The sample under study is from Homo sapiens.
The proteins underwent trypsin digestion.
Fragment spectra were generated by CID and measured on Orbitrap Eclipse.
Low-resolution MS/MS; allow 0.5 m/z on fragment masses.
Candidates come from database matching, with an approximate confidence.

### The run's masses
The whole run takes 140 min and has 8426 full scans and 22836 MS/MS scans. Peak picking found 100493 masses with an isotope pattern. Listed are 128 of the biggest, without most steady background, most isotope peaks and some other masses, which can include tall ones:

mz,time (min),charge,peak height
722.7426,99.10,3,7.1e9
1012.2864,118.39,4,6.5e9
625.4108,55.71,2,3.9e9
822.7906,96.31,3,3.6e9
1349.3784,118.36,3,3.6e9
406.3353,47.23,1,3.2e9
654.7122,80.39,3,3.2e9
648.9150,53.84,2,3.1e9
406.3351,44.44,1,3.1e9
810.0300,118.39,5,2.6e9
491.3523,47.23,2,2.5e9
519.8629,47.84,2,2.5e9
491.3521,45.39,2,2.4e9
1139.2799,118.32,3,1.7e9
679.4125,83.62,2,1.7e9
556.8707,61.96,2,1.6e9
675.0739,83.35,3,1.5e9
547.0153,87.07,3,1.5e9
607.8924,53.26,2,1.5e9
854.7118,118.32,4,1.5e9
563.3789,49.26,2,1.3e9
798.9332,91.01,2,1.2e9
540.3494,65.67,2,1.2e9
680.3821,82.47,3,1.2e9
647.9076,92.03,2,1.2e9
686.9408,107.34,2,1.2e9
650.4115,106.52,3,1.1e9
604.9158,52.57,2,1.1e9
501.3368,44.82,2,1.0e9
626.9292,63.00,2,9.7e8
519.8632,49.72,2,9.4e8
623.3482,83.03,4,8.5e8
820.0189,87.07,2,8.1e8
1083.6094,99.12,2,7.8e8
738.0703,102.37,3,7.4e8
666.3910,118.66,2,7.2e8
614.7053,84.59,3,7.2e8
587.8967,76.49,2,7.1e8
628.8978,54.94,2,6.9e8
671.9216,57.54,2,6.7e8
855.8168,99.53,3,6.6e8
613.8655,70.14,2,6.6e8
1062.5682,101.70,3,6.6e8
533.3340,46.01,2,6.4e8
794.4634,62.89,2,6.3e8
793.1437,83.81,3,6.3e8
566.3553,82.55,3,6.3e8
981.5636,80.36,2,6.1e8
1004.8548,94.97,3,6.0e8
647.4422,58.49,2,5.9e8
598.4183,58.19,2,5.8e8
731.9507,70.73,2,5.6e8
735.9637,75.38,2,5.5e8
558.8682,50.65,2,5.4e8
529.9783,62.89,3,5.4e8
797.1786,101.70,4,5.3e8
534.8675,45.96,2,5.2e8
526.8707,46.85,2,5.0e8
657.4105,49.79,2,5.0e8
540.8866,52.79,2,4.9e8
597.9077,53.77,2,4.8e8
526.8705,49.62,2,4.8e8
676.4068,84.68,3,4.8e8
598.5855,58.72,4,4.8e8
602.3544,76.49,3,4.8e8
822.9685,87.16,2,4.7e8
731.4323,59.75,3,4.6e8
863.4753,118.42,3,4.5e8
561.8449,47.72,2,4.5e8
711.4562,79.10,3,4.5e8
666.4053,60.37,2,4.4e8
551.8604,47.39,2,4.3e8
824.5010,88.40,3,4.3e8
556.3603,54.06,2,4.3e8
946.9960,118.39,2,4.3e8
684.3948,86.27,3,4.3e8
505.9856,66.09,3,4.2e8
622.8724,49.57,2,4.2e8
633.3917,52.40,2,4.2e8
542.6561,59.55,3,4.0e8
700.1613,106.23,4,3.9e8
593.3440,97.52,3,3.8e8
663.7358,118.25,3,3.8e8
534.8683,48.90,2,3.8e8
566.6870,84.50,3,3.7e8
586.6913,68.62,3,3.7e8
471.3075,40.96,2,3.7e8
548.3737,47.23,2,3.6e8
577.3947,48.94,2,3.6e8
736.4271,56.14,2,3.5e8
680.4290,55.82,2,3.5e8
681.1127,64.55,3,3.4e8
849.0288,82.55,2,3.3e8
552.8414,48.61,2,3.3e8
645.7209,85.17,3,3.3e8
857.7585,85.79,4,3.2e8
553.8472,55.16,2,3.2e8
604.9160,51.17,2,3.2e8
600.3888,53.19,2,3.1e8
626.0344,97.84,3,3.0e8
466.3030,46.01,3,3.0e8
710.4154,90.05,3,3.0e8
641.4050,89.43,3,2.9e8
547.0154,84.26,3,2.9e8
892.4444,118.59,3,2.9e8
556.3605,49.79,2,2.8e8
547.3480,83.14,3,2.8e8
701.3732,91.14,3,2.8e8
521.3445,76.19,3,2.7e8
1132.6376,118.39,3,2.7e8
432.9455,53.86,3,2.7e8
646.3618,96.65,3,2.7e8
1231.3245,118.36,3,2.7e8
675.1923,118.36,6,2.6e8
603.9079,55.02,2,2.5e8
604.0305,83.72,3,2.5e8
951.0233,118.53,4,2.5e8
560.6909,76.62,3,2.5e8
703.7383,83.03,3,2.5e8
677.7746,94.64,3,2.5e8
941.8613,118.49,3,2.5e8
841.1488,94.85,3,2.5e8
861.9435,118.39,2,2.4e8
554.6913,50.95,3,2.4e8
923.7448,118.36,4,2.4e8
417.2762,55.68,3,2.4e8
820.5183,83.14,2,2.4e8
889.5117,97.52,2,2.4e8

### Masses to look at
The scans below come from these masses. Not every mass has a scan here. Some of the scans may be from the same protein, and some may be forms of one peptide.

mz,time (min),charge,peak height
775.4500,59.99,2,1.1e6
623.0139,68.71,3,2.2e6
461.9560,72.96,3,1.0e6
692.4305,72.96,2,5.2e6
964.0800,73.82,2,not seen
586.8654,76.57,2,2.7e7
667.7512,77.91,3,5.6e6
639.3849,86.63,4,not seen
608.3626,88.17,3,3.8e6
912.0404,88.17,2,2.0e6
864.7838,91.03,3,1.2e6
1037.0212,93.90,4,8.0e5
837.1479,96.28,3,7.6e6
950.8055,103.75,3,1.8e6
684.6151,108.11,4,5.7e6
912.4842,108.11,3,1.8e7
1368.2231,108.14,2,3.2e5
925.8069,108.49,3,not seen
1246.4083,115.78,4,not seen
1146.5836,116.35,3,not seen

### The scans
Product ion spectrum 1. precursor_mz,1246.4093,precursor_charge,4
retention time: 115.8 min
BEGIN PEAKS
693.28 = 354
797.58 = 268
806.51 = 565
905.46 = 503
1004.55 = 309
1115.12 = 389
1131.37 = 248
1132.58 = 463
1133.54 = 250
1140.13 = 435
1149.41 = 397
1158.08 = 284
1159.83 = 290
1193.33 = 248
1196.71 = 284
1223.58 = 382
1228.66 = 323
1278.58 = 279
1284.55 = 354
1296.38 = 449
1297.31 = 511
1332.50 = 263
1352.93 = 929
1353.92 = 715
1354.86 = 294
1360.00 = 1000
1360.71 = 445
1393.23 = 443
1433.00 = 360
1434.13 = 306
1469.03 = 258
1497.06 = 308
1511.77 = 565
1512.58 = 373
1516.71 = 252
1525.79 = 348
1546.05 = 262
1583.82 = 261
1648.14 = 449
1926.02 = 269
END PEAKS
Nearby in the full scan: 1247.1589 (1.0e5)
Identified fragments: 693.28 [y3]; 806.51 [y4]; 905.46 [y5]; 1004.55 [y6]; 1132.58 [y7]; 1133.54 [y7 iso1]; 1158.08 [b18++]; 1296.38 [b20++]; 1352.93 [b21++]; 1360.00 [y9]; 1433.00 [b22++]; 1516.71 [b23-H2O++]; 1525.79 [b23++]
Interpretation: (tmtpro)-LVSSVFELQQLVEGHQESYLLC(cam)WDQSQNQVQVVLNQK(tmtpro) picked at isotope +1 (likely); (tmtpro)-LVSSVFELQQLVEGHQESYLLC(cam)WDQSQN(deam)QVQVVLNQK(tmtpro) (unlikely)

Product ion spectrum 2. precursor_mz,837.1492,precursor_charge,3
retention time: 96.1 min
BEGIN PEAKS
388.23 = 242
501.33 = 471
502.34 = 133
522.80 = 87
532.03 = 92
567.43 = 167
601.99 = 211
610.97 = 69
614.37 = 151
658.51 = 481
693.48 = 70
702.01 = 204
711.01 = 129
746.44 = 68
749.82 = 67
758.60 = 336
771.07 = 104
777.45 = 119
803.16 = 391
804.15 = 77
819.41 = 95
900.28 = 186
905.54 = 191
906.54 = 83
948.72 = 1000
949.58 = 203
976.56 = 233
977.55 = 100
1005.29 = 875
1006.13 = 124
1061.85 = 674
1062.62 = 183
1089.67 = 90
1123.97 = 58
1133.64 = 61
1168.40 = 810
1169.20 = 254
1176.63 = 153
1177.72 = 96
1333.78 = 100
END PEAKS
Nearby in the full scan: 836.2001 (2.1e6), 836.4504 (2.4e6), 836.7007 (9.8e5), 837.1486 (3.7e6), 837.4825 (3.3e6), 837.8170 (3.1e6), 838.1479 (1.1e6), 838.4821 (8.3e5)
Identified fragments: 388.23 [y3]; 501.33 [y4]; 502.34 [y4 iso1]; 532.03 [b8++]; 567.43 [b9++]; 601.99 [b10-H2O++]; 610.97 [b10++]; 614.37 [y5]; 658.51 [b11-H2O++]; 702.01 [b12-H2O++]; 711.01 [b12++]; 746.44 [b4]; 758.60 [b13-H2O++]; 777.45 [y6]; 803.16 [b14++]; 905.54 [y7]; 906.54 [y7 iso1]; 948.72 [b16++]; 976.56 [y8]; 977.55 [y8 iso1]; 1005.29 [b17++]; 1061.85 [b18++]; 1089.67 [y9]; 1133.64 [b9]; 1168.40 [b20++]; 1176.63 [y10]; 1177.72 [y10 iso1]; 1333.78 [b11]
Interpretation: (tmtpro)-QVTITGSAASISLAQYLINVR (confident)

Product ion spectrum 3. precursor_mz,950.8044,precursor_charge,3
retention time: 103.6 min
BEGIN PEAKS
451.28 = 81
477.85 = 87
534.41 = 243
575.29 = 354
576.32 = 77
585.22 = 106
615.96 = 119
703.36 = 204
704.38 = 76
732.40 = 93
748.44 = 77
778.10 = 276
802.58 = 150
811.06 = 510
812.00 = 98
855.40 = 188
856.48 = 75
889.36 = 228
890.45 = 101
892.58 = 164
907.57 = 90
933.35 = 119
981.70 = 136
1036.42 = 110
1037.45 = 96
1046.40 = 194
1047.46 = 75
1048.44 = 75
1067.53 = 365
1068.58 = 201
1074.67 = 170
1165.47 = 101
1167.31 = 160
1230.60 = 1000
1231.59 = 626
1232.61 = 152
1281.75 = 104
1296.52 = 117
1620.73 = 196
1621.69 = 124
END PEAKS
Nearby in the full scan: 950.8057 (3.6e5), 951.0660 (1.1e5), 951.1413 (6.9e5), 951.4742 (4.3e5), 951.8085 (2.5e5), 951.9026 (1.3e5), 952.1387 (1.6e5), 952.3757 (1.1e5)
Identified fragments: 477.85 [b6++]; 534.41 [b7++]; 575.29 [y5]; 576.32 [y5 iso1]; 615.96 [b8++]; 703.36 [y6]; 704.38 [y6 iso1]; 778.10 [b11++]; 811.06 [y13++]; 855.40 [b5]; 856.48 [b5 iso1]; 889.36 [y7]; 890.45 [y7 iso1]; 892.58 [y14++]; 981.70 [b14++]; 1036.42 [y8]; 1067.53 [b7]; 1068.58 [b7 iso1]; 1074.67 [b15++]; 1165.47 [y9]; 1167.31 [b17++]; 1230.60 [b8]; 1231.59 [b8 iso1]; 1281.75 [b19++]; 1296.52 [y10]; 1620.73 [y13]; 1621.69 [y13 iso1]
Interpretation: (tmtpro)-SWGGYVLYPQVMEFWQGQTNR (probable)

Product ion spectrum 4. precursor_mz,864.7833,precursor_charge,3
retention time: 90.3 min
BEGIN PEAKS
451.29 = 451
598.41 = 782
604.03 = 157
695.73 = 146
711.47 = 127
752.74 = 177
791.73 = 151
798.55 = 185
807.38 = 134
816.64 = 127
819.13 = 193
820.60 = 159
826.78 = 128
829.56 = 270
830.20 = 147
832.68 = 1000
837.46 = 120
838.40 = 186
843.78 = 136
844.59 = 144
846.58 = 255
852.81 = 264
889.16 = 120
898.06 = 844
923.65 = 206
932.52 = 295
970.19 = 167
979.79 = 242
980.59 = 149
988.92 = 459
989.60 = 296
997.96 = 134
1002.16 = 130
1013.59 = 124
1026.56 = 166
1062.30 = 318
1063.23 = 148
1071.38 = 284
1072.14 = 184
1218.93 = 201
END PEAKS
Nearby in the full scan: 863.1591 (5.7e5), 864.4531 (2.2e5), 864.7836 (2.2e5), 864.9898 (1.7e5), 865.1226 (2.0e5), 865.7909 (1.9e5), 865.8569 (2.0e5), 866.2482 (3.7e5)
Identified fragments: 451.29 [y1]; 598.41 [y2]; 711.47 [y3]; 798.55 [y4]; 838.40 [b13-H2O++]; 889.16 [b14-H2O++]; 898.06 [b14++]; 932.52 [b15-H2O++]; 988.92 [b16-H2O++]; 997.96 [b16++]; 1013.59 [y6]; 1026.56 [b7]; 1071.38 [b17++]
Interpretation: (tmtpro)-LTGGYMVM(ox)GDSFNTSLFK(tmtpro) (likely); (tmtpro)-LTGGYM(ox)VMGDSFNTSLFK(tmtpro) (unlikely)

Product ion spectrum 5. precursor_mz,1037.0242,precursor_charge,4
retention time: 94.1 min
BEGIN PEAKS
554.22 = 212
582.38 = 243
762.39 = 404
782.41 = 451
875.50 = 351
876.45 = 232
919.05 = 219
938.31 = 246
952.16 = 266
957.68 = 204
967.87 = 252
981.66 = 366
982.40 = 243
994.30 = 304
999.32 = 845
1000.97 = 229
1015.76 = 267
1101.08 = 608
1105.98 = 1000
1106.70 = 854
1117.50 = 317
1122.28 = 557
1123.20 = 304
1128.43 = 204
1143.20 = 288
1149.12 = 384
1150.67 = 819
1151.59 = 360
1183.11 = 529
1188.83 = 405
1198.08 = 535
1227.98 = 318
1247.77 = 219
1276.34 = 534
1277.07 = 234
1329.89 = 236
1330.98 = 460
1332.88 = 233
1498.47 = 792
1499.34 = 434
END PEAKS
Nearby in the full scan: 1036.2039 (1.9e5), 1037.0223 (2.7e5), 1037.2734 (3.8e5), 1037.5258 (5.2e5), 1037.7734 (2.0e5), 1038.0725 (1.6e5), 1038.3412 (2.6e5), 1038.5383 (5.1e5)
Identified fragments: no ion series assigned
Interpretation: none found

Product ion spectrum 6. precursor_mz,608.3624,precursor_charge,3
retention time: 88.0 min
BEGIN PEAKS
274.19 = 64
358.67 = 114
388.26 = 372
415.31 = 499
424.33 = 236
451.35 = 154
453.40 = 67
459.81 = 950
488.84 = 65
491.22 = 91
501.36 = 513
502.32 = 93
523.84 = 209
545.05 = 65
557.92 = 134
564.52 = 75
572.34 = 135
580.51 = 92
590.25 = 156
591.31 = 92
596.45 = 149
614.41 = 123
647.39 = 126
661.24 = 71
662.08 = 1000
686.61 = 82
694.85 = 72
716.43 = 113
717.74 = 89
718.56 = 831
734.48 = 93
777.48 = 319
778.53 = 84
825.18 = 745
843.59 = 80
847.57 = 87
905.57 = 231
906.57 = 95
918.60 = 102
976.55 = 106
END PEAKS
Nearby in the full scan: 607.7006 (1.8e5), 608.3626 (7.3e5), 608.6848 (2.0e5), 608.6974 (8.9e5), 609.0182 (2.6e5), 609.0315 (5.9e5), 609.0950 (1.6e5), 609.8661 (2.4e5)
Against scan 2, the neutral mass is about 686.36 Da lighter. Recurring here: scan 2's y3, y4, y5, y6, y7 and y8. Moved by the same mass, divided by the ion's charge: that scan's b11 to 647.39 (b4 here), b14++ to 459.81 (b7++ here), b17++ to 662.08 (b10++ here), b18++ to 718.56 (b11++ here), b20++ to 825.18 (b13++ here).
Identified fragments: 274.19 [y2]; 388.26 [y3]; 424.33 [b6++]; 453.40 [y7++]; 459.81 [b7++]; 488.84 [y8++]; 501.36 [y4]; 502.32 [y4 iso1]; 523.84 [b8++]; 596.45 [y5-H2O or b9-H2O++]; 614.41 [y5]; 647.39 [b4]; 662.08 [b10++]; 716.43 [b5-H2O]; 718.56 [b11++]; 734.48 [b5]; 777.48 [y6]; 778.53 [y6 iso1]; 825.18 [b13++]; 847.57 [b6]; 905.57 [y7]; 906.57 [y7 iso1]; 918.60 [b7]; 976.55 [y8]
Interpretation: (tmtpro)-AASISLAQYLINVR (confident)

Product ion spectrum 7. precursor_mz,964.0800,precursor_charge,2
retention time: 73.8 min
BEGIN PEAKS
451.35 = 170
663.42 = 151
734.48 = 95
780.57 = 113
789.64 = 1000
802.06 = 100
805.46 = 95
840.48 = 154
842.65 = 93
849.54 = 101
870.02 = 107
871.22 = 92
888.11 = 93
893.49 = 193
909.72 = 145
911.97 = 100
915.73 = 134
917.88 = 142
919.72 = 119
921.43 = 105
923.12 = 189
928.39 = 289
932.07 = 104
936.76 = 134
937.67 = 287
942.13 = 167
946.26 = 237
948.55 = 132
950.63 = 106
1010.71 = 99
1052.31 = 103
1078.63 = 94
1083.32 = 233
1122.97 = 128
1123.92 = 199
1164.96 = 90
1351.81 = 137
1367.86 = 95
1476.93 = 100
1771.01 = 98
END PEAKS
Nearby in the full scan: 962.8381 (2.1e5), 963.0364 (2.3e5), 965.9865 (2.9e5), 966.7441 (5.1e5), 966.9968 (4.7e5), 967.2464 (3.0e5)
Identified fragments: 451.35 [y1]; 663.42 [b4 or y3]; 734.48 [b5]; 805.46 [b6]; 849.54 [y4]; 950.63 [y5]; 1078.63 [b9]; 1351.81 [y10]; 1476.93 [b12]
Interpretation: (tmtpro)-ATVSAATATWLVK(tmtpro) (confident)

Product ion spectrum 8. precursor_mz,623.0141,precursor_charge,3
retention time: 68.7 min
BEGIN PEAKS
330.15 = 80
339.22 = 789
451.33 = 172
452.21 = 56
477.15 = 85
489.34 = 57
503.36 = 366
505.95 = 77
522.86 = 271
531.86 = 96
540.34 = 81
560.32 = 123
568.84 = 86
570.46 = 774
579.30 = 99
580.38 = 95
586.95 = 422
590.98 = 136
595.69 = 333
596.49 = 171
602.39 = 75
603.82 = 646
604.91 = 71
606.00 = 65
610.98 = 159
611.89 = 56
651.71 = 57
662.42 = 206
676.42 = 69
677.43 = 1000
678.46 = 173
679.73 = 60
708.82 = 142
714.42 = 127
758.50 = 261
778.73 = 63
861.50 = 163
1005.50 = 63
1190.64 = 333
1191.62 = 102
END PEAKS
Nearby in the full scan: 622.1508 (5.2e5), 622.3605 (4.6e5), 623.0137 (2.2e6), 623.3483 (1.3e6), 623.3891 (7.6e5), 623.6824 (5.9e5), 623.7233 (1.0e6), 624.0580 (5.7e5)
Identified fragments: 339.22 [y3++]; 451.33 [y1]; 452.21 [y1 iso1]; 503.36 [b6++]; 522.86 [b7-H2O++]; 531.86 [b7++]; 580.38 [y2]; 586.95 [b8-H2O++]; 595.69 [b8++]; 677.43 [y3]; 678.46 [y3 iso1]; 708.82 [b10++]; 714.42 [b3]; 861.50 [b4]; 1005.50 [b6]; 1190.64 [b8]; 1191.62 [b8 iso1]
Interpretation: (tmtpro)-VYFFGSGQPEK(tmtpro) (confident)

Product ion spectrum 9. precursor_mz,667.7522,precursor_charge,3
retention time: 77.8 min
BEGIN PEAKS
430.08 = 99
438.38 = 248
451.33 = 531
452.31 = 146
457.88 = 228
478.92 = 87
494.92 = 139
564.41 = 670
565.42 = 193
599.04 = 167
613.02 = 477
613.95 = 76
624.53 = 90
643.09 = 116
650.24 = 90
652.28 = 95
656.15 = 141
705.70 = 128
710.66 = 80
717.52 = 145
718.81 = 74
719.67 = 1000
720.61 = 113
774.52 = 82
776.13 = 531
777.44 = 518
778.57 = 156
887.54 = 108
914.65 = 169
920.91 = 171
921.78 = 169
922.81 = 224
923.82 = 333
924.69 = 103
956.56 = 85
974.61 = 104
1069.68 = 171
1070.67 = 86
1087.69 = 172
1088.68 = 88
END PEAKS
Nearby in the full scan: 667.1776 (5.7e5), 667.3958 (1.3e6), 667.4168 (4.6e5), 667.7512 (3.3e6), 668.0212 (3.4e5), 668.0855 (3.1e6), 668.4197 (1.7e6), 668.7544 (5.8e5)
Identified fragments: 451.33 [y1]; 452.31 [y1 iso1]; 457.88 [y5++]; 478.92 [b7-H2O++]; 564.41 [y2]; 565.42 [y2 iso1]; 613.02 [b9++]; 643.09 [y9++]; 710.66 [b11-H2O++]; 717.52 [b4]; 719.67 [b11++]; 774.52 [b5]; 776.13 [b12++]; 777.44 [y4]; 778.57 [y4 iso1]; 887.54 [b6]; 914.65 [y5]; 956.56 [b7-H2O]; 974.61 [b7]; 1069.68 [b8-H2O]; 1070.67 [b8-H2O iso1]; 1087.69 [b8]; 1088.68 [b8 iso1]
Interpretation: (tmtpro)-LGIEGLSLHNVLK(tmtpro) (confident)

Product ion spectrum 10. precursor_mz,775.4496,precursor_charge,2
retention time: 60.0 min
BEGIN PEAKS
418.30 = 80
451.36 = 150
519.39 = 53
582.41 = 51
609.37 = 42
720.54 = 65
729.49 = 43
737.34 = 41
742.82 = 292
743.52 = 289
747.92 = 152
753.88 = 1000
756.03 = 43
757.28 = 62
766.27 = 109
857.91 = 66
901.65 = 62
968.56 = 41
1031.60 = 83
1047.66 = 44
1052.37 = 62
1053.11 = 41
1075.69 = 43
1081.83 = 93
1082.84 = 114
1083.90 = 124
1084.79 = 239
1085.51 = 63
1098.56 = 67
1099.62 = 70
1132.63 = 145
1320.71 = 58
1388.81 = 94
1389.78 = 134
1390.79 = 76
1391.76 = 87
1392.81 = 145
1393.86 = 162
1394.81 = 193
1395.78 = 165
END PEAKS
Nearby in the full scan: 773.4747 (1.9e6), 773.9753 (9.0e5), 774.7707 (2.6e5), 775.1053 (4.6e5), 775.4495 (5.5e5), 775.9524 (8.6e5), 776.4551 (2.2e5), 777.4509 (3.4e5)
Identified fragments: 418.30 [b1]; 451.36 [y1]; 519.39 [b2]; 582.41 [y2]; 720.54 [b5]; 766.27 [parent-H2O++]; 968.56 [b7]; 1031.60 [y7]; 1099.62 [b8]; 1132.63 [y8]
Interpretation: (tmtpro)-LTGGSFTMK(tmtpro) (probable)

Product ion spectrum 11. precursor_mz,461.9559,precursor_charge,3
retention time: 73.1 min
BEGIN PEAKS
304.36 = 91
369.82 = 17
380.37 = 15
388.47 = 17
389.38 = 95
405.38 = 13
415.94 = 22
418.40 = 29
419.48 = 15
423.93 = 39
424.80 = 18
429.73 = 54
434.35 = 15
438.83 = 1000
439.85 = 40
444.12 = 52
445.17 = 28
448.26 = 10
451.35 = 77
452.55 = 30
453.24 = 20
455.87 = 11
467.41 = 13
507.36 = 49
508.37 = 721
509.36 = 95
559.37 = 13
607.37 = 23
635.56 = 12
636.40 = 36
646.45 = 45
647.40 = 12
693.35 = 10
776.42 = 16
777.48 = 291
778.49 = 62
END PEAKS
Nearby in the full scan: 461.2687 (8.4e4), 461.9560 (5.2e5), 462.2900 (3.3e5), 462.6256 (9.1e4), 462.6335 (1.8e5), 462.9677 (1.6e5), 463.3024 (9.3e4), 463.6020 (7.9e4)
Identified fragments: 304.36 [y3++]; 389.38 [b4++]; 438.83 [b5++]; 451.35 [y1]; 508.37 [y2]; 509.36 [y2 iso1]; 607.37 [y3]; 646.45 [b3]; 647.40 [b3 iso1]; 777.48 [b4]; 778.49 [b4 iso1]
Interpretation: (tmtpro)-LLDMVGK(tmtpro) (confident)

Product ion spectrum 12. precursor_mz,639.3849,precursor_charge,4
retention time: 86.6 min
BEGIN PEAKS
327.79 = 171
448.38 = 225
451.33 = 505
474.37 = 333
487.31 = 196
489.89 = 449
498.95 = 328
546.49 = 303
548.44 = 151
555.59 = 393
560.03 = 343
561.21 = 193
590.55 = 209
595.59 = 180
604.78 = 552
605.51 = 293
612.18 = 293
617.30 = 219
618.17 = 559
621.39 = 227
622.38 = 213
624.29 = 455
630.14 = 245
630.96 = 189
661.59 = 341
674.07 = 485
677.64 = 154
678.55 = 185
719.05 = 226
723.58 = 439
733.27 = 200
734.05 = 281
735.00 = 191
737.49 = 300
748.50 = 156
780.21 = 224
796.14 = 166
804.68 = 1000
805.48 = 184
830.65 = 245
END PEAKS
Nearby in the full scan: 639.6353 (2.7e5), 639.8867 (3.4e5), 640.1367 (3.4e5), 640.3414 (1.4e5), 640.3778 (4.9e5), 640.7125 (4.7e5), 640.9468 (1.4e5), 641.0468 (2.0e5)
Identified fragments: 327.79 [b3++]; 448.38 [b5++]; 474.37 [y8++]; 487.31 [y4]; 498.95 [b6++]; 555.59 [b7++]; 560.03 [y10++]; 617.30 [y11++]; 624.29 [y5]; 661.59 [b9++]; 674.07 [y12++]; 719.05 [b10++]; 723.58 [y13++]; 737.49 [y6]; 780.21 [y14++]; 804.68 [b12++]; 830.65 [y15++]
Interpretation: (tmtpro)-LVHLQTLVLN(deam)GNPLLHAQLR (probable)

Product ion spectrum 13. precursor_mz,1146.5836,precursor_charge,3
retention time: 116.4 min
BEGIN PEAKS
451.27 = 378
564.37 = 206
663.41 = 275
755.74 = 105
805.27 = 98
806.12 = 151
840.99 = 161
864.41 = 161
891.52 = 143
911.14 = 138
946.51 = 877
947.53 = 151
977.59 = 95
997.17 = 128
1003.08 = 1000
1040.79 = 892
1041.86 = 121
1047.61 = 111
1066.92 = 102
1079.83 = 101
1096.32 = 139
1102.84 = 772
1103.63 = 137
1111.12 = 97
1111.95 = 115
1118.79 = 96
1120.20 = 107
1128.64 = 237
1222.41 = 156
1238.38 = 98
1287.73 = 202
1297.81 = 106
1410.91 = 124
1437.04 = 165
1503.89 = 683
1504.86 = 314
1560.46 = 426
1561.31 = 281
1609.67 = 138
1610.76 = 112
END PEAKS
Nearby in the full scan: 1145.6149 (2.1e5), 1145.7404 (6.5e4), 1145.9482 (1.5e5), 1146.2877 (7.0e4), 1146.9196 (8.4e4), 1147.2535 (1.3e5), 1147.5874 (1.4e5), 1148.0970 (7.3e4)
Identified fragments: 805.27 [b13++]; 840.99 [b14++]; 864.41 [y4]; 891.52 [b15++]; 911.14 [b16-H2O++]; 977.59 [y5]; 1047.61 [b18-H2O++]; 1287.73 [b22++]; 1503.89 [b23++]; 1560.46 [b24++]; 1609.67 [b13]; 1610.76 [b13 iso1]
Interpretation: (tmtpro)-VSC(cam)LGVTDDGMAVATGSWDSFLK(tmtpro)IWN (possible)

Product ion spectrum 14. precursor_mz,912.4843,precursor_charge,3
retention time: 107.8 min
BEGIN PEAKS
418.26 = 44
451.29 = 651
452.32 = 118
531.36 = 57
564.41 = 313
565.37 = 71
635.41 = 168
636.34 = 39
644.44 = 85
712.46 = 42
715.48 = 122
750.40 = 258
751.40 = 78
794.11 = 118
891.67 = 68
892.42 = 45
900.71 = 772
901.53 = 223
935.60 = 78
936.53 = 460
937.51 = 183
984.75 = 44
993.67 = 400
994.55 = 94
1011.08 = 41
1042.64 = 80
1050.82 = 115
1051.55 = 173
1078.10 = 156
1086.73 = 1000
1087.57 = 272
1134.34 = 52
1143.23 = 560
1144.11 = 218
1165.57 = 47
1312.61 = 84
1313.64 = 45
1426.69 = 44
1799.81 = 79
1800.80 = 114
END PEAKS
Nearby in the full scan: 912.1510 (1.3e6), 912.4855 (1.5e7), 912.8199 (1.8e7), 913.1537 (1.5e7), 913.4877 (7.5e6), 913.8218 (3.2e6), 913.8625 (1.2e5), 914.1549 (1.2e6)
Identified fragments: 418.26 [b1]; 451.29 [y1]; 452.32 [y1 iso1]; 531.36 [b2]; 564.41 [y2]; 565.37 [y2 iso1]; 635.41 [y3]; 636.34 [y3 iso1]; 644.44 [b3]; 712.46 [y9++]; 715.48 [b4]; 750.40 [y4]; 751.40 [y4 iso1]; 794.11 [b11++]; 900.71 [b13++ or y12++]; 935.60 [b6]; 936.53 [y5]; 937.51 [y5 iso1]; 993.67 [b14++]; 1011.08 [y14++]; 1050.82 [b15++]; 1086.73 [b16++]; 1143.23 [b17++]; 1165.57 [b8]; 1312.61 [b9]; 1313.64 [b9 iso1]; 1426.69 [b10]; 1799.81 [b13]; 1800.80 [y12]
Interpretation: (tmtpro)-LLLAGYDDFNC(cam)NVWDALK(tmtpro) (confident)

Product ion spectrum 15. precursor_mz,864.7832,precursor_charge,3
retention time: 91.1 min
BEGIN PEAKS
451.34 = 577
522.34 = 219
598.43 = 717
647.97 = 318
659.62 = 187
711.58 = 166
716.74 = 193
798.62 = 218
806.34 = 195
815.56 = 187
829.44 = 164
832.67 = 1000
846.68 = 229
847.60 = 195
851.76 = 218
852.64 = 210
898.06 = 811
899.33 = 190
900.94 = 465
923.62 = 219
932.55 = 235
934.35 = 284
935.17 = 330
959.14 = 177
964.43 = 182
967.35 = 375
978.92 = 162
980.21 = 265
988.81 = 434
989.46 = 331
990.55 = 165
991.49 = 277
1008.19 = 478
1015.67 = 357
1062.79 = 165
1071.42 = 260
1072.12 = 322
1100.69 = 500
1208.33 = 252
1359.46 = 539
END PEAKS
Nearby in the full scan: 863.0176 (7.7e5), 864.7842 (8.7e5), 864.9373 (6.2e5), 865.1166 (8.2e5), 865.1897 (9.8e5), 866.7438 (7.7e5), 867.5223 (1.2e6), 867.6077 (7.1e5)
Identified fragments: 451.34 [y1]; 598.43 [y2]; 711.58 [y3]; 716.74 [b11++]; 798.62 [y4]; 898.06 [b14++]; 899.33 [y13++ or y5]; 932.55 [b15-H2O++]; 1062.79 [b17-H2O++]; 1071.42 [b17++]
Interpretation: (tmtpro)-LTGGYM(ox)VMGDSFNTSLFK(tmtpro) (possible); (tmtpro)-LTGGYMVM(ox)GDSFNTSLFK(tmtpro) (unlikely)

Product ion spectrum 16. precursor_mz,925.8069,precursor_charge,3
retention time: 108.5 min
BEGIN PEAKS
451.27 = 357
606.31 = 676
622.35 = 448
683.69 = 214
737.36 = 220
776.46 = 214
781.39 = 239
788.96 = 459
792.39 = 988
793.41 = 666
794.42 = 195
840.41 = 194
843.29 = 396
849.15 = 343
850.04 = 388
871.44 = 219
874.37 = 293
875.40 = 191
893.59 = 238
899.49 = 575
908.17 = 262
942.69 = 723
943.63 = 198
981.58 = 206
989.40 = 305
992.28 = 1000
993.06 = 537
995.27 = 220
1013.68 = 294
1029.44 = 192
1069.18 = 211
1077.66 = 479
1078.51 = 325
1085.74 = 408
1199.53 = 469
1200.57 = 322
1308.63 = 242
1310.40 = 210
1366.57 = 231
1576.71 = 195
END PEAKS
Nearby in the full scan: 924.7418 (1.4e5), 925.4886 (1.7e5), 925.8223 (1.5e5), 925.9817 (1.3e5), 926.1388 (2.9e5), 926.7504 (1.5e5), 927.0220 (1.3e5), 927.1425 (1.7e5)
Identified fragments: 606.31 [b3]; 622.35 [y4]; 683.69 [y10++]; 737.36 [y5]; 788.96 [y12++]; 871.44 [a6]; 874.37 [y6]; 875.40 [y6 iso1]; 899.49 [b6]; 942.69 [b14-H2O++]; 989.40 [y7]; 1077.66 [b16++]; 1085.74 [y17++]; 1199.53 [b8]; 1200.57 [b8 iso1]; 1366.57 [y10]; 1576.71 [y12]
Interpretation: (tmtpro)-GPFPPVWNPITYLDHN(deam)NFWR (probable)

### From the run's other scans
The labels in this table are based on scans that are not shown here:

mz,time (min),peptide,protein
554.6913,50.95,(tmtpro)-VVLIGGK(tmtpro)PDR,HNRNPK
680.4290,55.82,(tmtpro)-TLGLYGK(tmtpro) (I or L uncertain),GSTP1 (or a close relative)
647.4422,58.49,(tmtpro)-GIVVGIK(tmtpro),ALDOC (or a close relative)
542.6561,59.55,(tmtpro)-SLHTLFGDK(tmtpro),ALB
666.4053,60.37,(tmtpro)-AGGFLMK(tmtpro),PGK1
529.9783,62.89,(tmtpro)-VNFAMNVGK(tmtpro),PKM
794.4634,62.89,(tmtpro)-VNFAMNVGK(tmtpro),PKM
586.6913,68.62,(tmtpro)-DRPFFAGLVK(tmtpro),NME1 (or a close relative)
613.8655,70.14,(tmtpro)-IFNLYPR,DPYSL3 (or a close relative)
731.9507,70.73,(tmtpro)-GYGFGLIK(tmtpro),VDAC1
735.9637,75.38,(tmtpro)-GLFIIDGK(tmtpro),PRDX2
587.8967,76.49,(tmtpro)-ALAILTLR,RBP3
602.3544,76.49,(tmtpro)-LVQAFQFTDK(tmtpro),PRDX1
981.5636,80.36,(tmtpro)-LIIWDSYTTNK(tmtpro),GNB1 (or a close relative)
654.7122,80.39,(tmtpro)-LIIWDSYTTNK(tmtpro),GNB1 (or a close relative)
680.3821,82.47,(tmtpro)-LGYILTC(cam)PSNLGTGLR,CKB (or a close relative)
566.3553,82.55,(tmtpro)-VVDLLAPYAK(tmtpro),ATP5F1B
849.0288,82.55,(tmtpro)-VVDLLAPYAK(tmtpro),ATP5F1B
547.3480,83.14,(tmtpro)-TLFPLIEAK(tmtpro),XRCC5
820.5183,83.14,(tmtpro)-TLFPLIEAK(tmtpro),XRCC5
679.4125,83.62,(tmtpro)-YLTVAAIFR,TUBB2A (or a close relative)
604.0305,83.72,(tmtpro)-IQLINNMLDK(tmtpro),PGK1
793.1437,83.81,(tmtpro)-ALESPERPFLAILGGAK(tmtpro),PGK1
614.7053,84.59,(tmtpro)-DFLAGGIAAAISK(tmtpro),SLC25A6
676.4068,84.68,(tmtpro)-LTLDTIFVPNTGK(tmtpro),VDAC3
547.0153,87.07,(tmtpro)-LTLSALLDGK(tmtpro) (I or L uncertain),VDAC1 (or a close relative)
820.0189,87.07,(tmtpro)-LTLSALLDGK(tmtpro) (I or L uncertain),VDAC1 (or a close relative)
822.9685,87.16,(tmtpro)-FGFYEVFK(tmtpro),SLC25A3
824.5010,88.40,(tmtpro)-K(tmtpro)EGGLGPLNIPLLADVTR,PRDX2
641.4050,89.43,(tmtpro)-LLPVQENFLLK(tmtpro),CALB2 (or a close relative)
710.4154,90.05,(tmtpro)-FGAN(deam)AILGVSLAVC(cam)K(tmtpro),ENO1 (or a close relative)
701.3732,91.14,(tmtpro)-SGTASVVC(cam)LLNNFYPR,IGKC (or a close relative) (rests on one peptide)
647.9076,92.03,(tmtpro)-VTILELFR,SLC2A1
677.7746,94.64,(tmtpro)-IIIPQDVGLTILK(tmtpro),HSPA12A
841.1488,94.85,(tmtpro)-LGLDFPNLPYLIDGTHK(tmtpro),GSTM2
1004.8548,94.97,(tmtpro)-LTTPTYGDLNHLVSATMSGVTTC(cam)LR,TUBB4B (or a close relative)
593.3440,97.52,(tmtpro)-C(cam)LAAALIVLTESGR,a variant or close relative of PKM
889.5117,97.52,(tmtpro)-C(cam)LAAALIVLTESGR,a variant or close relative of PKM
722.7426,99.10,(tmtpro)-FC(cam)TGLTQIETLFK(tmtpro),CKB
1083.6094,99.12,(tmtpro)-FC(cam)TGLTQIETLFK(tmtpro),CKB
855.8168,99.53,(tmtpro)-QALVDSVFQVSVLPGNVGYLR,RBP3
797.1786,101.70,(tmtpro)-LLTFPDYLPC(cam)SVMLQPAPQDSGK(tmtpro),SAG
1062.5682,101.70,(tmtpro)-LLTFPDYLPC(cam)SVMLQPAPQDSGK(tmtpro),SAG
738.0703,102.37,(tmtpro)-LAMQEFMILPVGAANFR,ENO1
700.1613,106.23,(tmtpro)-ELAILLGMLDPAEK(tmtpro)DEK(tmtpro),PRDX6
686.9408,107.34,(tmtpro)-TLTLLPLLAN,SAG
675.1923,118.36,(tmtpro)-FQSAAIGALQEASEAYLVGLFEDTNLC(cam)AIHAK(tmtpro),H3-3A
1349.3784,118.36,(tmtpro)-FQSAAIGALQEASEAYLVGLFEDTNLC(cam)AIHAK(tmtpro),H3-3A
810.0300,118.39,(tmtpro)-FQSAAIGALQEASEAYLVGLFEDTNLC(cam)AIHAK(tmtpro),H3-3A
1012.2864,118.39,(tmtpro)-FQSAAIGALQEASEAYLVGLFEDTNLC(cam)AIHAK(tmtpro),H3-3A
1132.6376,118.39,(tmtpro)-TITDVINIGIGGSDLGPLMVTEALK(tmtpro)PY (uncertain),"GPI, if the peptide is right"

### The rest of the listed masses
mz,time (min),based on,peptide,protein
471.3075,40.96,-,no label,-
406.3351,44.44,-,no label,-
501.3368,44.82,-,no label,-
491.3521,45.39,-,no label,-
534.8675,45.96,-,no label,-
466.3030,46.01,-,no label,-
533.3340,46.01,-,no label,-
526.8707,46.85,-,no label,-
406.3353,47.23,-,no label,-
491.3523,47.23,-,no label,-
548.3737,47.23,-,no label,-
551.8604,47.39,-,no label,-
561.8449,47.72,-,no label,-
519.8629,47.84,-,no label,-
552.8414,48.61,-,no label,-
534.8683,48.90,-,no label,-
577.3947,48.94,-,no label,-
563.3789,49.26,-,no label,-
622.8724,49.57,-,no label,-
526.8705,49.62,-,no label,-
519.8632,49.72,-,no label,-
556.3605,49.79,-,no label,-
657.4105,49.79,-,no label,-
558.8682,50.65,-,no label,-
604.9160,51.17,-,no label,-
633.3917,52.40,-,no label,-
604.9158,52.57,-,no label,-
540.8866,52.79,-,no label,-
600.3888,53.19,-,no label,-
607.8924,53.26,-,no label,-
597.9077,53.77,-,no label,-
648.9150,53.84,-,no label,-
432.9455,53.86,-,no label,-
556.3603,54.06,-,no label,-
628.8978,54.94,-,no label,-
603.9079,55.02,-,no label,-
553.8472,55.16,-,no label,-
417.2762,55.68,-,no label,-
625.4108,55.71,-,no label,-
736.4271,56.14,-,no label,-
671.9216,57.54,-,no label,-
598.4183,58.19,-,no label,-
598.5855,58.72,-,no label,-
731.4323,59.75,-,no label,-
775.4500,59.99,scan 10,(tmtpro)-LTGGSFTMK(tmtpro),PHIP
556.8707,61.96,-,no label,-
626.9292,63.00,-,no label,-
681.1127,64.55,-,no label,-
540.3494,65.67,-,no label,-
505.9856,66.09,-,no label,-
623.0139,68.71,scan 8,(tmtpro)-VYFFGSGQPEK(tmtpro),PHIP
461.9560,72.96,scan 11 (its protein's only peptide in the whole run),(tmtpro)-LLDMVGK(tmtpro),RHEB (rests on one peptide)
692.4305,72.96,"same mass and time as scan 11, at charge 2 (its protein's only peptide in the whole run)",(tmtpro)-LLDMVGK(tmtpro),RHEB (rests on one peptide)
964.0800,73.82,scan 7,(tmtpro)-ATVSAATATWLVK(tmtpro),RUSF1
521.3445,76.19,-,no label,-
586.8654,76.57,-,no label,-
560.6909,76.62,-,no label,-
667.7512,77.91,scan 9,(tmtpro)-LGIEGLSLHNVLK(tmtpro),UGGT1
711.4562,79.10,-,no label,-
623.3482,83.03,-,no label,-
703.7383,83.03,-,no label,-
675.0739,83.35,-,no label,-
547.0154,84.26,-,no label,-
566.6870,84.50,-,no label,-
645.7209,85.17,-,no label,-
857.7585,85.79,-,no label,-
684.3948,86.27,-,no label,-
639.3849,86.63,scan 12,(tmtpro)-LVHLQTLVLN(deam)GNPLLHAQLR,FLII
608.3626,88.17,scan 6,(tmtpro)-AASISLAQYLINVR,PCBP2
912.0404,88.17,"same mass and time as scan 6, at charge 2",(tmtpro)-AASISLAQYLINVR,PCBP2
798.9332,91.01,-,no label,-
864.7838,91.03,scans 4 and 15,(tmtpro)-LTGGYMVM(ox)GDSFNTSLFK(tmtpro) (site uncertain),SEC23B (or a close relative)
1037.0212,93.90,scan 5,no label,-
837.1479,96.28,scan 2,(tmtpro)-QVTITGSAASISLAQYLINVR,PCBP2
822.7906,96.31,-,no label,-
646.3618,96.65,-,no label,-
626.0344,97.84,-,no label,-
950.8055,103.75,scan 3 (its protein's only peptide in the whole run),(tmtpro)-SWGGYVLYPQVMEFWQGQTNR,PNPO (rests on one peptide)
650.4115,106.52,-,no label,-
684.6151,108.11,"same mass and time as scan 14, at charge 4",(tmtpro)-LLLAGYDDFNC(cam)NVWDALK(tmtpro),GNB1
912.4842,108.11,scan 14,(tmtpro)-LLLAGYDDFNC(cam)NVWDALK(tmtpro),GNB1
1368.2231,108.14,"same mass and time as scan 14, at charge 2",(tmtpro)-LLLAGYDDFNC(cam)NVWDALK(tmtpro),GNB1
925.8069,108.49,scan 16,(tmtpro)-GPFPPVWNPITYLDHN(deam)NFWR,MAOB
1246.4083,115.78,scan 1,(tmtpro)-LVSSVFELQQLVEGHQESYLLC(cam)WDQSQNQVQVVLNQK(tmtpro) picked at isotope +1 (uncertain),"RUSF1, if the peptide is right"
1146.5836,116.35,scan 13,(tmtpro)-VSC(cam)LGVTDDGMAVATGSWDSFLK(tmtpro)IWN (uncertain),"GNB1 (or a close relative), if the peptide is right"
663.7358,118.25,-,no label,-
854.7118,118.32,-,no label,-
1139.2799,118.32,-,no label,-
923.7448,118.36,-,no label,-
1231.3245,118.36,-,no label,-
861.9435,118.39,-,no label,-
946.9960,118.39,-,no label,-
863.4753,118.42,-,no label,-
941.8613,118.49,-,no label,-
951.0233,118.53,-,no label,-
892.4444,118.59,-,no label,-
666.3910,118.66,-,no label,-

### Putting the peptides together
- Scans 2 and 6: 2 peptides of Poly(rC)-binding protein 2 (PCBP2, Q15366). These scans cover residues 334-354 of its 365 residues.
- Scans 8 and 10: 2 peptides of PH-interacting protein (PHIP, Q8WWQ0). These scans cover residues 347-357 and 1033-1041 of its 1821 residues.